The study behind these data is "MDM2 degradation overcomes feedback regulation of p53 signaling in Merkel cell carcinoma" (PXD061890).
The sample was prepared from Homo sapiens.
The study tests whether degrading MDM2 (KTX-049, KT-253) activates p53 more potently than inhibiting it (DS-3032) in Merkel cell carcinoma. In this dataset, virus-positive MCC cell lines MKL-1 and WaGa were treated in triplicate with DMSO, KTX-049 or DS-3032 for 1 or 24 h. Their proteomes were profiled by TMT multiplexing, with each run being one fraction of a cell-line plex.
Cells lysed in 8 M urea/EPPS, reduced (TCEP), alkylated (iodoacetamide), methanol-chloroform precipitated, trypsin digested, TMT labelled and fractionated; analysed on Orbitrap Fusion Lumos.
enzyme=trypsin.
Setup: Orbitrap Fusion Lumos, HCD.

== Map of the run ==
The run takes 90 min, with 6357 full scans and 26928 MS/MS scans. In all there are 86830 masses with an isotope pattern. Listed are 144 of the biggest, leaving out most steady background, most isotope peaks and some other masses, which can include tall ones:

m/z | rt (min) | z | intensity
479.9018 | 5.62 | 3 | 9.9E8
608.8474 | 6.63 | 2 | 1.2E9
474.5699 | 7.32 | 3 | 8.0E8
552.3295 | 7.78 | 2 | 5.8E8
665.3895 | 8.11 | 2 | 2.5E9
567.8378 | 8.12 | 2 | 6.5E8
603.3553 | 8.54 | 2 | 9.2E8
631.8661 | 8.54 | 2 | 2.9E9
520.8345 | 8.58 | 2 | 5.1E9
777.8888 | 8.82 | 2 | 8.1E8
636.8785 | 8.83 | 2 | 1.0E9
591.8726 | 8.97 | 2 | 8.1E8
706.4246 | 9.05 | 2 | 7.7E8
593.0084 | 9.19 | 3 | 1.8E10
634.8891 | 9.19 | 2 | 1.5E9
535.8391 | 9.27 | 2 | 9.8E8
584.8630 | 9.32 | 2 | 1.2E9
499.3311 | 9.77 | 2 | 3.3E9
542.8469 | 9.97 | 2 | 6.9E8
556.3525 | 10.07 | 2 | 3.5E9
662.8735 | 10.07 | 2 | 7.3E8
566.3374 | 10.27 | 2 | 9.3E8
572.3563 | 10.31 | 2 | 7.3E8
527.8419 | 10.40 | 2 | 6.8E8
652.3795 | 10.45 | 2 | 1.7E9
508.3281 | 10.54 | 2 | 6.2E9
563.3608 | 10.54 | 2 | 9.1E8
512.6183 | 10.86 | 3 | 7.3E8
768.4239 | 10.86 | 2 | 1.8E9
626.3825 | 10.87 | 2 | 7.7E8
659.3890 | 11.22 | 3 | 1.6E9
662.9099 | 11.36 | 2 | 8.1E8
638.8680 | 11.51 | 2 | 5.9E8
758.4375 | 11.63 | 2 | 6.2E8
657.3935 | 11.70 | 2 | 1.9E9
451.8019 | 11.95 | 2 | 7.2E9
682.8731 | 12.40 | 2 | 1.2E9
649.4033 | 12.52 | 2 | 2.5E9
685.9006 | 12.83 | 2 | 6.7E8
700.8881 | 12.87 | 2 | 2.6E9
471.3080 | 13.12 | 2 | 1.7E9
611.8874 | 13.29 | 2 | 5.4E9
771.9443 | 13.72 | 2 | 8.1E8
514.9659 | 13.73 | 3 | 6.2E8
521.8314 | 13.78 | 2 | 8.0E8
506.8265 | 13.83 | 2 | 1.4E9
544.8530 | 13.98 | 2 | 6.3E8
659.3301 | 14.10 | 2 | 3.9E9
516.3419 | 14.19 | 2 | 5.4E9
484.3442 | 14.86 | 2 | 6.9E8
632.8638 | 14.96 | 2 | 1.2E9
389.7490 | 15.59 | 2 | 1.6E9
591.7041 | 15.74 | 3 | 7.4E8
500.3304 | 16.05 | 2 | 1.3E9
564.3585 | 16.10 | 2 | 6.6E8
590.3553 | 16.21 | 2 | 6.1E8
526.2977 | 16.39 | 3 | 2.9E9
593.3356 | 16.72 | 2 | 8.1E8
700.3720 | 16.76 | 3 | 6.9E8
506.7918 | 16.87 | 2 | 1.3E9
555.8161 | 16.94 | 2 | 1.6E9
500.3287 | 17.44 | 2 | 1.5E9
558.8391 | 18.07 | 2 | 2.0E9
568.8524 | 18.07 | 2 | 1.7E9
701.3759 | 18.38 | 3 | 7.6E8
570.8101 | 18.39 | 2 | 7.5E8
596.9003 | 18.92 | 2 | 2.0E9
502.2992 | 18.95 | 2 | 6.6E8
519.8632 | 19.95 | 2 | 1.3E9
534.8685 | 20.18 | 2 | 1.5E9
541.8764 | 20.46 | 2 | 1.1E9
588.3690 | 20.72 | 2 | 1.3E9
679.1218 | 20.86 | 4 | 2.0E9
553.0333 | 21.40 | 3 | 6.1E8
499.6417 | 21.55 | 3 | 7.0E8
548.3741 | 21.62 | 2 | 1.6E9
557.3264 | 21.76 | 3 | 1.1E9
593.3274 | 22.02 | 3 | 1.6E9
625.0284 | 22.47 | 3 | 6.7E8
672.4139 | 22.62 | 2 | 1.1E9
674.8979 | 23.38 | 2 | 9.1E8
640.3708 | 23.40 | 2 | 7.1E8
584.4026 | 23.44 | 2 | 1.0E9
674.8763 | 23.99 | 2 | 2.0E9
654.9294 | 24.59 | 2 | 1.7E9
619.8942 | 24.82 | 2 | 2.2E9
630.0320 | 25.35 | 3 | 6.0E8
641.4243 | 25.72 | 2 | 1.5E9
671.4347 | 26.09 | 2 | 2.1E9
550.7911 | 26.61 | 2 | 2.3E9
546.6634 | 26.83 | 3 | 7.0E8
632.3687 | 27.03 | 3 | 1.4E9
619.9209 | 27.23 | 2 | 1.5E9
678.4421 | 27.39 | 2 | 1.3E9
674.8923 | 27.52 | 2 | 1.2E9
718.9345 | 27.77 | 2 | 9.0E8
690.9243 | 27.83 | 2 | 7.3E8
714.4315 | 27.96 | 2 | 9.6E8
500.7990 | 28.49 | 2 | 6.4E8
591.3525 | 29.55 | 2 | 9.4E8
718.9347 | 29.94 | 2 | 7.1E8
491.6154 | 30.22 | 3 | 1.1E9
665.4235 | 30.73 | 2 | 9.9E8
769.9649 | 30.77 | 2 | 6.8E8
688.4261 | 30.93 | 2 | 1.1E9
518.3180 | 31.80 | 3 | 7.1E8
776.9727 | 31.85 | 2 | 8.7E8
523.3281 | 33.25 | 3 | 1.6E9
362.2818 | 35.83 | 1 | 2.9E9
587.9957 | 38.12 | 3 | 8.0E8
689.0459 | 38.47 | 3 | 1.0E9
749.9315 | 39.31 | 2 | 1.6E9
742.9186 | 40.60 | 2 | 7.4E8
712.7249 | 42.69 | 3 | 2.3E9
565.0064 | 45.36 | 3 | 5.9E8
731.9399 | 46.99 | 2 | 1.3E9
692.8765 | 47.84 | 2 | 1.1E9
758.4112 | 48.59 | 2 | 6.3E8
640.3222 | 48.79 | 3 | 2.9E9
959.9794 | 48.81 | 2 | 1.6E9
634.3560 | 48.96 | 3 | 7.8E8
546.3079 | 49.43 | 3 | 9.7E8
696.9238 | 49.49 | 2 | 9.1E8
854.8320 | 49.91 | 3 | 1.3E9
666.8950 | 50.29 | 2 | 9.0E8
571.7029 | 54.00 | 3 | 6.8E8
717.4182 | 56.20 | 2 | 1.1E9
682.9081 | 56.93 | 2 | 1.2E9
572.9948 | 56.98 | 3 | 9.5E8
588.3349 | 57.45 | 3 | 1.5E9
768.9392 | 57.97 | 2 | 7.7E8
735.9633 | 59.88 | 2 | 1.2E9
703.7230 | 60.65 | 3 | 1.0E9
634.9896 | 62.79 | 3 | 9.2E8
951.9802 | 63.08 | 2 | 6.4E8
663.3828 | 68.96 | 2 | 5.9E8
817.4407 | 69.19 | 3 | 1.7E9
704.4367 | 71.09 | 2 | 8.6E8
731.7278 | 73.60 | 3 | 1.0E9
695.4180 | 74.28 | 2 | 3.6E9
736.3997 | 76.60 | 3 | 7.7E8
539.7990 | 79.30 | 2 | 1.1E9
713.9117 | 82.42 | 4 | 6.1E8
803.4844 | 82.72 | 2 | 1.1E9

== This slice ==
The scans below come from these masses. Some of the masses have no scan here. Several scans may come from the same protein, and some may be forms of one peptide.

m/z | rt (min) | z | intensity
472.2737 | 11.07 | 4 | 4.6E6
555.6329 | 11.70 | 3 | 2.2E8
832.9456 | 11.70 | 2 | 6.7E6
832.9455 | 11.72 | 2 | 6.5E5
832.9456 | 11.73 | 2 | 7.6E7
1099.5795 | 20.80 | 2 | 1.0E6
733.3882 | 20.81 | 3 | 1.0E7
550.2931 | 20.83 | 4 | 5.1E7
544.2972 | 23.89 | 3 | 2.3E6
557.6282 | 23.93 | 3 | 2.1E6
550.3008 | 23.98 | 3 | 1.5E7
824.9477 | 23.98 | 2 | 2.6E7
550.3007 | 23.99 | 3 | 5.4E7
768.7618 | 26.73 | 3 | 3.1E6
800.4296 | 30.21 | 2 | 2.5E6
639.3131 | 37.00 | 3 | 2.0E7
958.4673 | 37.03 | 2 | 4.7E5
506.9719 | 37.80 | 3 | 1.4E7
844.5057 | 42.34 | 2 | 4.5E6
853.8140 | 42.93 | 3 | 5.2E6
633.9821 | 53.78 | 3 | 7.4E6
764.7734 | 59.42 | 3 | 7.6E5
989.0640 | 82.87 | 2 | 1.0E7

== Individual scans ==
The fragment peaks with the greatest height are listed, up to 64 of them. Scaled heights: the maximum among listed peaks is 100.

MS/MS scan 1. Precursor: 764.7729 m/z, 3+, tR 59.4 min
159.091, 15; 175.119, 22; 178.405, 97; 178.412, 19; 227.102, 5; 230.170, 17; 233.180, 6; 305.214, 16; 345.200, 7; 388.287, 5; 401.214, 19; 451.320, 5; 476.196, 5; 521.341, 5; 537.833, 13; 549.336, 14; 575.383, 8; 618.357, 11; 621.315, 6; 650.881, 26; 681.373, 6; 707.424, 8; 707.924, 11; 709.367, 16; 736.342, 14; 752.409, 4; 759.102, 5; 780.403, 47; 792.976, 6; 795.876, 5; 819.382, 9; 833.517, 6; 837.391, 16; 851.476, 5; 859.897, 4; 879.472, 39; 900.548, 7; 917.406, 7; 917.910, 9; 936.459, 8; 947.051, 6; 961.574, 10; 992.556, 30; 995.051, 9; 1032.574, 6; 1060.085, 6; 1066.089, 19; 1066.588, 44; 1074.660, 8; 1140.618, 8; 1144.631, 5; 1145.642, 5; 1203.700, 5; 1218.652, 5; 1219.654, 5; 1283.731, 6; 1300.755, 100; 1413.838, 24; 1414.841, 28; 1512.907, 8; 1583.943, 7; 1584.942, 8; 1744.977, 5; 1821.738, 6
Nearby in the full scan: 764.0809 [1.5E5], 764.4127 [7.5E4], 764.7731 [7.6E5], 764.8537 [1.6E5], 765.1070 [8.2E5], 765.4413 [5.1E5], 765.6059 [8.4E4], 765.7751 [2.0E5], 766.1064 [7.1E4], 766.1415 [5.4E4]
Sequence: [TMTpro]-PFC[Carbamidomethyl]AVLPEIQK[TMTpro]PER
Assignment confidence: 99%
Marked peaks: 175.119 (y1), 227.102 (int(PE)), 305.214 (intact tag), 401.214 (y3), 521.341 (a2), 537.833 (y6(2+)), 549.336 (b2), 650.881 (y8(2+)), 681.373 (a3), 707.424 (y9(2+)), 707.924 (y9(2+) isotope), 709.367 (b3), 752.409 (a4), 759.102 (p-NH3(3+)), 780.403 (b4), 833.517 (y4), 851.476 (a5), 879.472 (b5), 900.548 (int(PEIQK[TMTpro])), 961.574 (y5), 992.556 (b6), 1074.660 (y6), 1203.700 (y7), 1218.652 (b8), 1219.654 (b8 isotope), 1283.731 (y8-NH3), 1300.755 (y8), 1413.838 (y9), 1414.841 (y9 isotope), 1512.907 (y10), 1583.943 (y11), 1584.942 (y11 isotope)

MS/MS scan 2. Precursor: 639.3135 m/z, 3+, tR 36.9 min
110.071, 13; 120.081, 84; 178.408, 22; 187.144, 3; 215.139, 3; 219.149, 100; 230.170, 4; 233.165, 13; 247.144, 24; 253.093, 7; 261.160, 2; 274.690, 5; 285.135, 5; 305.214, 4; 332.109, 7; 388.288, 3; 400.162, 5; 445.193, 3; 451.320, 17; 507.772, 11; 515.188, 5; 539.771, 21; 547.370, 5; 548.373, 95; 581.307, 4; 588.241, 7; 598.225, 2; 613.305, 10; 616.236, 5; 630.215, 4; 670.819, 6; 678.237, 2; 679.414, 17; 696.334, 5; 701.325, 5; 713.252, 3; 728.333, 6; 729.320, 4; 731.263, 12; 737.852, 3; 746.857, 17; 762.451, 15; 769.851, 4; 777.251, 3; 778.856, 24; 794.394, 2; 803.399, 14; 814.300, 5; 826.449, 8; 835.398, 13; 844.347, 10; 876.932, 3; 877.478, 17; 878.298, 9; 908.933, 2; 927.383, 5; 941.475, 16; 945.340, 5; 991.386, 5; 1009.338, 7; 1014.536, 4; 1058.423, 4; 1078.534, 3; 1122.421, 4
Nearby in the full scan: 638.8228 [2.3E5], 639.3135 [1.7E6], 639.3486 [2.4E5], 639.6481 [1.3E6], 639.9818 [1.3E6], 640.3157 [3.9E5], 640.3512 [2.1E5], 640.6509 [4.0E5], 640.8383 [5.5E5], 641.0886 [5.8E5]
Sequence: VFITDDFHDM[Oxidation]MPK[TMTpro]
Assignment confidence: 98%
Marked peaks: 110.071 (H immonium), 120.081 (F immonium), 187.144 (int(IT-CO)), 215.139 (int(IT)), 219.149 (a2), 233.165 (int(FI-CO)), 247.144 (b2), 253.093 (int(HD)), 261.160 (int(FI)), 274.690 (y2(2+)), 285.135 (int(FH)), 305.214 (intact tag), 332.109 (int(TDD)), 400.162 (int(DFH)), 445.193 (int(ITDD)), 451.320 (y1), 507.772 (y6-CH4SO(2+)), 515.188 (int(DDFH)), 539.771 (y6(2+)), 548.373 (y2), 581.307 (y7-CH4SO(2+)), 613.305 (y7(2+)), 670.819 (y8(2+)), 679.414 (y3), 696.334 (y9-CH4SO(2+)), 728.333 (y9(2+)), 746.857 (y10-CH4SO(2+)), 762.451 (y4-CH4SO), 769.851 (y10-H2O(2+)), 778.856 (y10(2+)), 803.399 (y11-CH4SO(2+)), 826.449 (y4), 835.398 (y11(2+)), 876.932 (y12-CH4SO(2+)), 877.478 (y5-CH4SO), 908.933 (y12(2+)), 941.475 (y5), 1014.536 (y6-CH4SO), 1078.534 (y6)

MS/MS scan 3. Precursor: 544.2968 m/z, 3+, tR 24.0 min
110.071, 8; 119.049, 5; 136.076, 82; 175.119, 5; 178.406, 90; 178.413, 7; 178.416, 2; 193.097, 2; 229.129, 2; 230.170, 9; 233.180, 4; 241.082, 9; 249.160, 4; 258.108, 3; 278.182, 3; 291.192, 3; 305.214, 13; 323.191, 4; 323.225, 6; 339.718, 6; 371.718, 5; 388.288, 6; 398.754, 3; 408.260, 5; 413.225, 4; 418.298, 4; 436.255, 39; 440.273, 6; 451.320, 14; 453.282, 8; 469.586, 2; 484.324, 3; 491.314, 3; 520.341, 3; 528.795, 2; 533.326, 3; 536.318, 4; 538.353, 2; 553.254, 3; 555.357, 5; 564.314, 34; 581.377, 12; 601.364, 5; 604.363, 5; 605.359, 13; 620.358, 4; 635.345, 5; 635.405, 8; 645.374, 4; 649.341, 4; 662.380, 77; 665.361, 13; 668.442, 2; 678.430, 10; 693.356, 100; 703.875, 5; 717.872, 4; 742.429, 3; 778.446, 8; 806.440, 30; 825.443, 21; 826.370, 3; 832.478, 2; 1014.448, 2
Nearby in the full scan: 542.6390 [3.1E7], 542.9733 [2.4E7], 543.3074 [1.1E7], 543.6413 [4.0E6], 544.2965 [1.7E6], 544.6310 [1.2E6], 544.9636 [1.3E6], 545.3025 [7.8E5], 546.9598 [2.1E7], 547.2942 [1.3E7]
Sequence: [TMTpro]-MQELYGD[Dehydrated]GK[TMTpro]
Assignment confidence: 90%
Marked peaks: 136.076 (Y immonium), 258.108 (int(QE)), 305.214 (intact tag), 408.260 (a1), 413.225 (y5(2+)), 436.255 (b1), 451.320 (y1), 491.314 (y2-NH3), 536.318 (a2), 564.314 (b2), 605.359 (y3), 662.380 (y4), 665.361 (a3), 693.356 (b3), 778.446 (a4), 806.440 (b4), 825.443 (y5)

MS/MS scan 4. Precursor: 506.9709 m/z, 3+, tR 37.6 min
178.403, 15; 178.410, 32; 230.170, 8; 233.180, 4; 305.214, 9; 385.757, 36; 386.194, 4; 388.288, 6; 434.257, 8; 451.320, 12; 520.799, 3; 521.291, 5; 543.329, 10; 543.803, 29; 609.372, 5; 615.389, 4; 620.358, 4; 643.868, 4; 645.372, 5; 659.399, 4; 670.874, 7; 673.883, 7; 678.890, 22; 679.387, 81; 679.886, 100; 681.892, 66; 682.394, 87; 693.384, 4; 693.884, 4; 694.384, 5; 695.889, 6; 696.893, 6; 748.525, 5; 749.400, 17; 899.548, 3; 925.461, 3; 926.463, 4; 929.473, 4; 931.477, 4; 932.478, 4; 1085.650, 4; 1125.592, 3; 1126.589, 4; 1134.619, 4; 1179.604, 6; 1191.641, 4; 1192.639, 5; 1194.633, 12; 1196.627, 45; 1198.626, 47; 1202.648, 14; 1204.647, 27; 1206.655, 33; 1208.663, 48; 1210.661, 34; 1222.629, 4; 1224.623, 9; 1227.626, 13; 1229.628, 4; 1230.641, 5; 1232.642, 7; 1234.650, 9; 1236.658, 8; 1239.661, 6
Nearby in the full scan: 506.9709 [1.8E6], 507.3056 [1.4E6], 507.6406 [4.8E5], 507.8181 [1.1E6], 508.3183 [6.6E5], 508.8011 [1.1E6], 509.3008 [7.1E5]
Sequence: no confident match

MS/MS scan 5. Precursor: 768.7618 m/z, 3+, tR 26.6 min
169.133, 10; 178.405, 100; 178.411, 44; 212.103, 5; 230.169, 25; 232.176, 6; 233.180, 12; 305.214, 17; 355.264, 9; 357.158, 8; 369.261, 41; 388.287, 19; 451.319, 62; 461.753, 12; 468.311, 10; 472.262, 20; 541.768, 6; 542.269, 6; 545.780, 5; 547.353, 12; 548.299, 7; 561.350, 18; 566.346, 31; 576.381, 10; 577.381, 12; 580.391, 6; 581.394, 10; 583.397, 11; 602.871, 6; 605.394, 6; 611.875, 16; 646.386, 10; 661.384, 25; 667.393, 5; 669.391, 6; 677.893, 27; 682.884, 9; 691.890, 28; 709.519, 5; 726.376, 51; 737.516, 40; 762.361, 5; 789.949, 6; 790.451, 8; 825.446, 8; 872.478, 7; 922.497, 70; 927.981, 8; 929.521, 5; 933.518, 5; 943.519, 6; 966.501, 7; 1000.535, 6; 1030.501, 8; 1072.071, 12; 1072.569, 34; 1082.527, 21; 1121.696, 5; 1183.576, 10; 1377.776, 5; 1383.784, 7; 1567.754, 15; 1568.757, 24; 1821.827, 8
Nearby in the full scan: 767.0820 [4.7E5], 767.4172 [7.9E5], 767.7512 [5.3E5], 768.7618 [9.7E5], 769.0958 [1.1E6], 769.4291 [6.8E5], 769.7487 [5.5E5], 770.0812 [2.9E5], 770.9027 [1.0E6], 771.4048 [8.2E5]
Sequence: [TMTpro]-K[TMTpro]PTWTC[Carbamidomethyl]PVC[Carbamidomethyl]DK[TMTpro]
Assignment confidence: 99%
Marked peaks: 305.214 (intact tag), 357.158 (int(C[Carbamidomethyl]PV)), 369.261 (b1(2+)), 451.319 (y1), 461.753 (y5(2+)), 468.311 (b3(2+)), 541.768 (y6(2+)), 542.269 (y6(2+) isotope), 561.350 (b4(2+)), 566.346 (y2), 602.871 (b5-H2O(2+)), 611.875 (b5(2+)), 682.884 (b6-H2O(2+)), 691.890 (b6(2+)), 709.519 (a1), 726.376 (y3), 737.516 (b1), 789.949 (b8(2+)), 790.451 (b8(2+) isotope), 825.446 (y4), 922.497 (y5), 1082.527 (y6), 1121.696 (b4), 1183.576 (y7), 1567.754 (y10), 1568.757 (y10 isotope)

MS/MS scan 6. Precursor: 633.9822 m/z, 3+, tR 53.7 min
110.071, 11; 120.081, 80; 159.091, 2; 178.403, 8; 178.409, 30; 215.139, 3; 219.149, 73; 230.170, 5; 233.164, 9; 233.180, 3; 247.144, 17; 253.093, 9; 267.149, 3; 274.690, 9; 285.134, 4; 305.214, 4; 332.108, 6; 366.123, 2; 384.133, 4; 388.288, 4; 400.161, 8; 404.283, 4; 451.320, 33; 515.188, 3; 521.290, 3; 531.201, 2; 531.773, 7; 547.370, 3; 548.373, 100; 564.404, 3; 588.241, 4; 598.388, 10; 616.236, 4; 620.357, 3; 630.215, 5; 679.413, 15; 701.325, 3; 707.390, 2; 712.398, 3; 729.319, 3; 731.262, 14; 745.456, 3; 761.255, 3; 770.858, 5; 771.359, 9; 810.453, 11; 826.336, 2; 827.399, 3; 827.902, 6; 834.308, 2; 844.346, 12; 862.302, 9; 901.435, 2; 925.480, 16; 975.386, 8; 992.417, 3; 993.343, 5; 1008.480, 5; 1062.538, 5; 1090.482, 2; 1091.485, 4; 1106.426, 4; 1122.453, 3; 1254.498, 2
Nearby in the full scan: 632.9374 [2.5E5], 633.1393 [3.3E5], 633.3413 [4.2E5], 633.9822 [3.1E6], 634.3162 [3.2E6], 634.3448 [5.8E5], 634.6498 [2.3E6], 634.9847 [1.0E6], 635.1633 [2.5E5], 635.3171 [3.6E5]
Relative to scan 2, the neutral mass is about 15.99 Da lighter. The peaks in common include scan 2's b2, y1, y2, y2(2+) and y3. Shifted by that mass, divided by the ion's charge: scan 2's y4 to 810.453, y5 to 925.480, y6 to 1062.538, y6(2+) to 531.773, y10(2+) to 770.858.
Sequence: VFITDDFHDMMPK[TMTpro]
Assignment confidence: 99%
Marked peaks: 110.071 (H immonium), 120.081 (F immonium), 215.139 (int(IT)), 219.149 (a2), 247.144 (b2), 253.093 (int(HD)), 274.690 (y2(2+)), 285.134 (int(FH)), 305.214 (intact tag), 332.108 (int(TDD)), 384.133 (int(HDM)), 400.161 (int(DFH)), 451.320 (y1), 515.188 (int(DDFH)), 531.201 (int(FHDM)), 531.773 (y6(2+)), 548.373 (y2), 679.413 (y3), 770.858 (y10(2+)), 771.359 (y10(2+) isotope), 810.453 (y4), 827.399 (y11(2+)), 925.480 (y5), 1062.538 (y6), 1090.482 (b9)

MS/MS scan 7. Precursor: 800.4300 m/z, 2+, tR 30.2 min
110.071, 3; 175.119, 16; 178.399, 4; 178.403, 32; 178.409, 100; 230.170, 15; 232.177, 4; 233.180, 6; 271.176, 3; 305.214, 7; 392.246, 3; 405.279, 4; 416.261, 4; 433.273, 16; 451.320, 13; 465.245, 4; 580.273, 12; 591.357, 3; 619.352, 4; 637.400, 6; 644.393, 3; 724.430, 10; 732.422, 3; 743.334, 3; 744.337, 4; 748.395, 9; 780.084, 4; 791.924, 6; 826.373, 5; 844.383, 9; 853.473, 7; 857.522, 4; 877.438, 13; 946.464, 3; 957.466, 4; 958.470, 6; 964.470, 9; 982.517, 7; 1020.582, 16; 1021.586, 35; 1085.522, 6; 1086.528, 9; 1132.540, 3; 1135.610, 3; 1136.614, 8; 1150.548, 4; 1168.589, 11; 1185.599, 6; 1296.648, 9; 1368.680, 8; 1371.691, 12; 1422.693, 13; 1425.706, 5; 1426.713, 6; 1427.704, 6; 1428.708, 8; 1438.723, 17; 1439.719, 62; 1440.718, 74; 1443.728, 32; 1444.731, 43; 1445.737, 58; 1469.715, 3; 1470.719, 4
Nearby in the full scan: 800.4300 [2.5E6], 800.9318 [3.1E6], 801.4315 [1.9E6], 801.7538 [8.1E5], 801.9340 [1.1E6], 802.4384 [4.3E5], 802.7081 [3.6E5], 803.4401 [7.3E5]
Sequence: [TMTpro]-C[Carbamidomethyl]DYTIQVQLR
Assignment confidence: 90%
Marked peaks: 175.119 (y1), 271.176 (y2-NH3), 305.214 (intact tag), 416.261 (y3), 465.245 (b1), 580.273 (b2), 743.334 (b3), 826.373 (b4-H2O), 844.383 (b4), 857.522 (y7), 957.466 (b5), 1020.582 (y8), 1085.522 (b6), 1135.610 (y9)

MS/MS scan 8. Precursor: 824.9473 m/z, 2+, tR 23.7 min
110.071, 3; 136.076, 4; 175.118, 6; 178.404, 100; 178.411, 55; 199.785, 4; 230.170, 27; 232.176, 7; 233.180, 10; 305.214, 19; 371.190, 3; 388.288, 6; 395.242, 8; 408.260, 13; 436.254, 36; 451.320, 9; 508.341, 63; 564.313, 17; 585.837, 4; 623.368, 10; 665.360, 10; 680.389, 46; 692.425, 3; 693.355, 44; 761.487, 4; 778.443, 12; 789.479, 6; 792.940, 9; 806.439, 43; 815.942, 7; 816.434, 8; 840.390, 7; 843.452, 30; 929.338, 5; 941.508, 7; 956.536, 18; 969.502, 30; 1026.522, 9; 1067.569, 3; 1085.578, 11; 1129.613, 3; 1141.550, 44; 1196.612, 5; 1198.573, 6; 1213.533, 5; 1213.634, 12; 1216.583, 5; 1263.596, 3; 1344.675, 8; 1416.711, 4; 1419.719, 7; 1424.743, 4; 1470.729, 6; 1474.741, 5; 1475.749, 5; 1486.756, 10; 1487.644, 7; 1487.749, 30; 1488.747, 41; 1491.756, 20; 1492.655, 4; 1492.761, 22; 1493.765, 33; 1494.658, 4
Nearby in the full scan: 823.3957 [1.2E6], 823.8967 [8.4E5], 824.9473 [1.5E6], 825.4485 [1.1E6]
Compared with scan 3, the neutral mass is about 18.01 Da heavier. Recurring here: scan 3's b1, b2, b3, b4 and y1. Shifted by that mass: that scan's y3 to 623.368, y4 to 680.389, y5 to 843.452.
Sequence: [TMTpro]-MQELYGDGK[TMTpro]
Assignment confidence: 99%
Marked peaks: 136.076 (Y immonium), 305.214 (intact tag), 371.190 (int(QEL)), 408.260 (a1), 436.254 (b1), 451.320 (y1), 508.341 (y2), 564.313 (b2), 623.368 (y3), 665.360 (a3), 680.389 (y4), 693.355 (b3), 778.443 (a4), 806.439 (b4), 815.942 (p-H2O(2+)), 816.434 (p-NH3(2+)), 843.452 (y5), 941.508 (a5), 956.536 (y6), 969.502 (b5), 1026.522 (b6), 1067.569 (y7-H2O), 1085.578 (y7), 1141.550 (b7), 1196.612 (y8-NH3), 1198.573 (b8), 1213.634 (y8)

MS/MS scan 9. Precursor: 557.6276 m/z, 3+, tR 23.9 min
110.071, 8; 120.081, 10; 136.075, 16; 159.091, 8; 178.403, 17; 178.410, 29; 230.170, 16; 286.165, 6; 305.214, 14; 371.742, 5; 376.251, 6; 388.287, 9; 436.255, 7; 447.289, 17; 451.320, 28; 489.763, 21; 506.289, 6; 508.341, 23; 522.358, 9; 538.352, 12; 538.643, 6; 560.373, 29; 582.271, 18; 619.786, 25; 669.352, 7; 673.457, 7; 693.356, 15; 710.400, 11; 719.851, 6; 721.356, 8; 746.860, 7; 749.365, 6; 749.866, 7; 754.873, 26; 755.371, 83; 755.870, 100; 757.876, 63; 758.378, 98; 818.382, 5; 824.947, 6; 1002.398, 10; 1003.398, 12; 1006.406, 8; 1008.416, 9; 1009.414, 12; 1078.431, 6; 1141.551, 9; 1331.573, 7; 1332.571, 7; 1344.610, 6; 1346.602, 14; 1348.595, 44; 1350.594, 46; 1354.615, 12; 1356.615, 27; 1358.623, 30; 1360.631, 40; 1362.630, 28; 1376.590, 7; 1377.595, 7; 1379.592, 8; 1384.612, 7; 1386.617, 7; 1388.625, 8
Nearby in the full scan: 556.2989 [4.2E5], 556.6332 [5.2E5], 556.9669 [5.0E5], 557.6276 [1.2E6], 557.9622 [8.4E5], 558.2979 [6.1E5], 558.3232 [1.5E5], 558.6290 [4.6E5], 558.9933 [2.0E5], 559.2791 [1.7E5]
Sequence: [TMTpro]-MQELYGDGK[TMTpro], carrying a sodium ion in place of a proton (+21.982 Da) at an undetermined site
Assignment confidence: 30%
Marked peaks: 136.075 (Y immonium), 305.214 (intact tag), 436.255 (b1), 451.320 (y1), 489.763 (y6(2+)), 508.341 (y2), 693.356 (b3)

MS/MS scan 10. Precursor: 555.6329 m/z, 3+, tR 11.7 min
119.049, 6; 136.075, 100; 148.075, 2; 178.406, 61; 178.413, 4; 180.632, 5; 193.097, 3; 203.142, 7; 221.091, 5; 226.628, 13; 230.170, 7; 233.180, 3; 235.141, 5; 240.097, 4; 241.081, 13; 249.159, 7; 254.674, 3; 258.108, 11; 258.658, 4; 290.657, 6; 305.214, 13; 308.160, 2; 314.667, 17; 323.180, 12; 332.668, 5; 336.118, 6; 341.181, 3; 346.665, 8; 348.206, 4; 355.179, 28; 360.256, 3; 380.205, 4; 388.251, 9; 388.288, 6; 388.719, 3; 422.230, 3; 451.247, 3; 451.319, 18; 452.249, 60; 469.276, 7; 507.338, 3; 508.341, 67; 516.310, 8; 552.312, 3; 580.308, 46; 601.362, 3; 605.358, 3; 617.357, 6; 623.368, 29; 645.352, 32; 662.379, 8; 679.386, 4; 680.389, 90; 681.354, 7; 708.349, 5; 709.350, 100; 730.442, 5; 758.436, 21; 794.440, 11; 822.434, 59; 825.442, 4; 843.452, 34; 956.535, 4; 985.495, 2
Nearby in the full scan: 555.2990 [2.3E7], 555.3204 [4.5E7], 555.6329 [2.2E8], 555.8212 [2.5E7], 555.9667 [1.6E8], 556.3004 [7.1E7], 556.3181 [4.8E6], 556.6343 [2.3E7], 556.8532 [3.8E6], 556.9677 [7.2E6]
Against scan 8, this peptide measures about 16.00 Da heavier. Shared peaks include scan 8's y1, y2, y3, y4, y5 and y6. Shifted by that mass: that scan's b1 to 452.249, b2 to 580.308, b3 to 709.350, b4 to 822.434, b5 to 985.495.
Sequence: [TMTpro]-M[Oxidation]QELYGDGK[TMTpro]
Assignment confidence: 99%
Marked peaks: 136.075 (Y immonium), 193.097 (int(YG-CO)), 221.091 (int(YG)), 240.097 (int(QE-H2O)), 254.674 (y2(2+)), 258.108 (int(QE)), 305.214 (intact tag), 336.118 (int(YGD)), 422.230 (y5(2+)), 451.319 (y1), 452.249 (b1), 508.341 (y2), 516.310 (b2-CH4SO), 552.312 (a2), 580.308 (b2), 605.358 (y3-H2O), 623.368 (y3), 645.352 (b3-CH4SO), 662.379 (y4-H2O), 680.389 (y4), 681.354 (a3), 709.350 (b3), 758.436 (b4-CH4SO), 794.440 (a4), 822.434 (b4), 825.442 (y5-H2O), 843.452 (y5), 956.535 (y6), 985.495 (b5)

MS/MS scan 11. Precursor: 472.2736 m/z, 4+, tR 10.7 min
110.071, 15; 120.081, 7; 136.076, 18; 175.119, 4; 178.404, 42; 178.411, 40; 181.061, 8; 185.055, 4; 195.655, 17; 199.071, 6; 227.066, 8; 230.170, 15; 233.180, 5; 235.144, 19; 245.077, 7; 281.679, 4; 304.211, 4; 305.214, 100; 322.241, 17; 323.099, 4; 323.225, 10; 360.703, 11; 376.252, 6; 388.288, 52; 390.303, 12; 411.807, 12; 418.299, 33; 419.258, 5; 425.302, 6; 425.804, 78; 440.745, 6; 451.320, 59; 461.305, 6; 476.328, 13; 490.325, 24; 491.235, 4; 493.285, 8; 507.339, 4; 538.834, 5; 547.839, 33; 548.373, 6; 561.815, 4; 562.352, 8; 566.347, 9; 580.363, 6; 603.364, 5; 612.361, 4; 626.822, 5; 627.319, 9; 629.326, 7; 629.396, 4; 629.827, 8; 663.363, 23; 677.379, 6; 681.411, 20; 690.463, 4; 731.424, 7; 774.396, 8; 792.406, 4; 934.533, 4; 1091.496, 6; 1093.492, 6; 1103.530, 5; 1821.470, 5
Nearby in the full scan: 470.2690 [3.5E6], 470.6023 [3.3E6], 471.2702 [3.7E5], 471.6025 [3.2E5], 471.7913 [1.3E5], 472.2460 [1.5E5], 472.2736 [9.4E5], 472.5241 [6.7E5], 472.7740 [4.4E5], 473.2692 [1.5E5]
Sequence: [TMTpro]-IK[TMTpro]EDED[Dehydrated]DK[TMTpro]
Assignment confidence: 85%
Marked peaks: 305.214 (intact tag), 390.303 (a1), 418.299 (b1), 425.804 (b2(2+)), 451.320 (y1), 490.325 (b3(2+)), 538.834 (b4-H2O(2+)), 547.839 (b4(2+)), 566.347 (y2), 612.361 (b5(2+)), 663.363 (y3), 677.379 (int(K[TMTpro]ED)), 774.396 (y4-H2O), 792.406 (y4)

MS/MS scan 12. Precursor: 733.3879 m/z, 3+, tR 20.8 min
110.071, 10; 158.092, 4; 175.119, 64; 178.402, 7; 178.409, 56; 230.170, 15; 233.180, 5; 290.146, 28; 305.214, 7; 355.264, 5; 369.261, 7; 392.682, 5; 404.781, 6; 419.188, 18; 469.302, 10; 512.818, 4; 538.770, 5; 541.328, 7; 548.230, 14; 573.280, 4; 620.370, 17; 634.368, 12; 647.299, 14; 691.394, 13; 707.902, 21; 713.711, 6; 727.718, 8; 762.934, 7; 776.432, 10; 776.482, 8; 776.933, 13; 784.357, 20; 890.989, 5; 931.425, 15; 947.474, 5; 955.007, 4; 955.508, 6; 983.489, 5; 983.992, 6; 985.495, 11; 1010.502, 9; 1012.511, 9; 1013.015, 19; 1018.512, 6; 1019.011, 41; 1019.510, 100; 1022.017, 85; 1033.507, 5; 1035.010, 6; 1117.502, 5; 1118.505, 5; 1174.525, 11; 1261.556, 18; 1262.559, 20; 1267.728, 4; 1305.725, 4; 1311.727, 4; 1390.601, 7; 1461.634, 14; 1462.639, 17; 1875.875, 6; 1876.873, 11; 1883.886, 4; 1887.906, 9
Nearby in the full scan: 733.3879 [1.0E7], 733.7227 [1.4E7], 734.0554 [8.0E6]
Sequence: [TMTpro]-K[TMTpro]AESGWFHVEEDR
Assignment confidence: 99%
Marked peaks: 110.071 (H immonium), 158.092 (y1-NH3), 175.119 (y1), 290.146 (y2), 305.214 (intact tag), 369.261 (b1(2+)), 392.682 (y6(2+)), 404.781 (b2(2+)), 419.188 (y3), 469.302 (b3(2+)), 512.818 (b4(2+)), 541.328 (b5(2+)), 548.230 (y4), 634.368 (b6(2+)), 647.299 (y5), 707.902 (b7(2+)), 727.718 (p-NH3(3+)), 776.432 (b8(2+)), 776.933 (b8(2+) isotope), 784.357 (y6), 931.425 (y7), 955.007 (b11(2+)), 955.508 (b11(2+) isotope), 1117.502 (y8), 1118.505 (y8 isotope), 1174.525 (y9), 1261.556 (y10), 1262.559 (y10 isotope), 1267.728 (b6), 1390.601 (y11), 1461.634 (y12), 1462.639 (y12 isotope)

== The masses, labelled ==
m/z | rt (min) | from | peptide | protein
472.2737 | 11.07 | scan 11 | [TMTpro]-IK[TMTpro]EDED[Dehydrated]DK[TMTpro] | HSP90B1 (or a close relative)
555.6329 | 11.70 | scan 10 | [TMTpro]-M[Oxidation]QELYGDGK[TMTpro] | HTATSF1
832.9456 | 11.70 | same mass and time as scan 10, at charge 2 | [TMTpro]-M[Oxidation]QELYGDGK[TMTpro] | HTATSF1
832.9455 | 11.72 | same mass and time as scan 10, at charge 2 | [TMTpro]-M[Oxidation]QELYGDGK[TMTpro] | HTATSF1
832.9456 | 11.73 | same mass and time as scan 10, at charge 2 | [TMTpro]-M[Oxidation]QELYGDGK[TMTpro] | HTATSF1
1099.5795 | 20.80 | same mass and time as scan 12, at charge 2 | [TMTpro]-K[TMTpro]AESGWFHVEEDR | HTATSF1
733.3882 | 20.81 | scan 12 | [TMTpro]-K[TMTpro]AESGWFHVEEDR | HTATSF1
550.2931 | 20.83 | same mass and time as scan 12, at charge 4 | [TMTpro]-K[TMTpro]AESGWFHVEEDR | HTATSF1
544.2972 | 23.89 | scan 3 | [TMTpro]-MQELYGD[Dehydrated]GK[TMTpro] | HTATSF1
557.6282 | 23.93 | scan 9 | [TMTpro]-MQELYGDGK[TMTpro] plus a sodium ion in place of a proton (+21.982 Da), site not determined (only a guess) | HTATSF1, if the peptide is right
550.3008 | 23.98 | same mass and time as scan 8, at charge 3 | [TMTpro]-MQELYGDGK[TMTpro] | HTATSF1
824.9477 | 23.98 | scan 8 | [TMTpro]-MQELYGDGK[TMTpro] | HTATSF1
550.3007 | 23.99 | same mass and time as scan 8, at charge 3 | [TMTpro]-MQELYGDGK[TMTpro] | HTATSF1
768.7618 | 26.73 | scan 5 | [TMTpro]-K[TMTpro]PTWTC[Carbamidomethyl]PVC[Carbamidomethyl]DK[TMTpro] | PIAS3
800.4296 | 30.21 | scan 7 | [TMTpro]-C[Carbamidomethyl]DYTIQVQLR | PIAS3
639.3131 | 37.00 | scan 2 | VFITDDFHDM[Oxidation]MPK[TMTpro] | HSP90B1
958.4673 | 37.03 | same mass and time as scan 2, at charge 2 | VFITDDFHDM[Oxidation]MPK[TMTpro] | HSP90B1
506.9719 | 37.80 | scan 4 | not assigned | -
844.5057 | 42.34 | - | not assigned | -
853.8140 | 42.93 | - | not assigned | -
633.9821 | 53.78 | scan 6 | VFITDDFHDMMPK[TMTpro] | HSP90B1
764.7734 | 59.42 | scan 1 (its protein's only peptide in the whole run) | [TMTpro]-PFC[Carbamidomethyl]AVLPEIQK[TMTpro]PER | SEC61A2 (rests on one peptide)
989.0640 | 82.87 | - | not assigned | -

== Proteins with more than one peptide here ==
- Scans 2, 6 and 11: 2 peptides of Endoplasmin (HSP90B1, P14625). These scans cover residues 416-428 and 701-708 of its 803 residues. 1 of the peptides could also come from a close relative.
- Scans 3, 8, 10 and 12: 2 peptides of 17S U2 SnRNP complex component HTATSF1 (HTATSF1, O43719). These scans cover residues 18-26 and 119-131 of its 755 residues. Scan 9 may belong here too.
- Scans 5 and 7: 2 peptides of E3 SUMO-protein ligase PIAS3 (PIAS3, Q9Y6X2). These scans cover residues 184-193 and 361-371 of its 628 residues.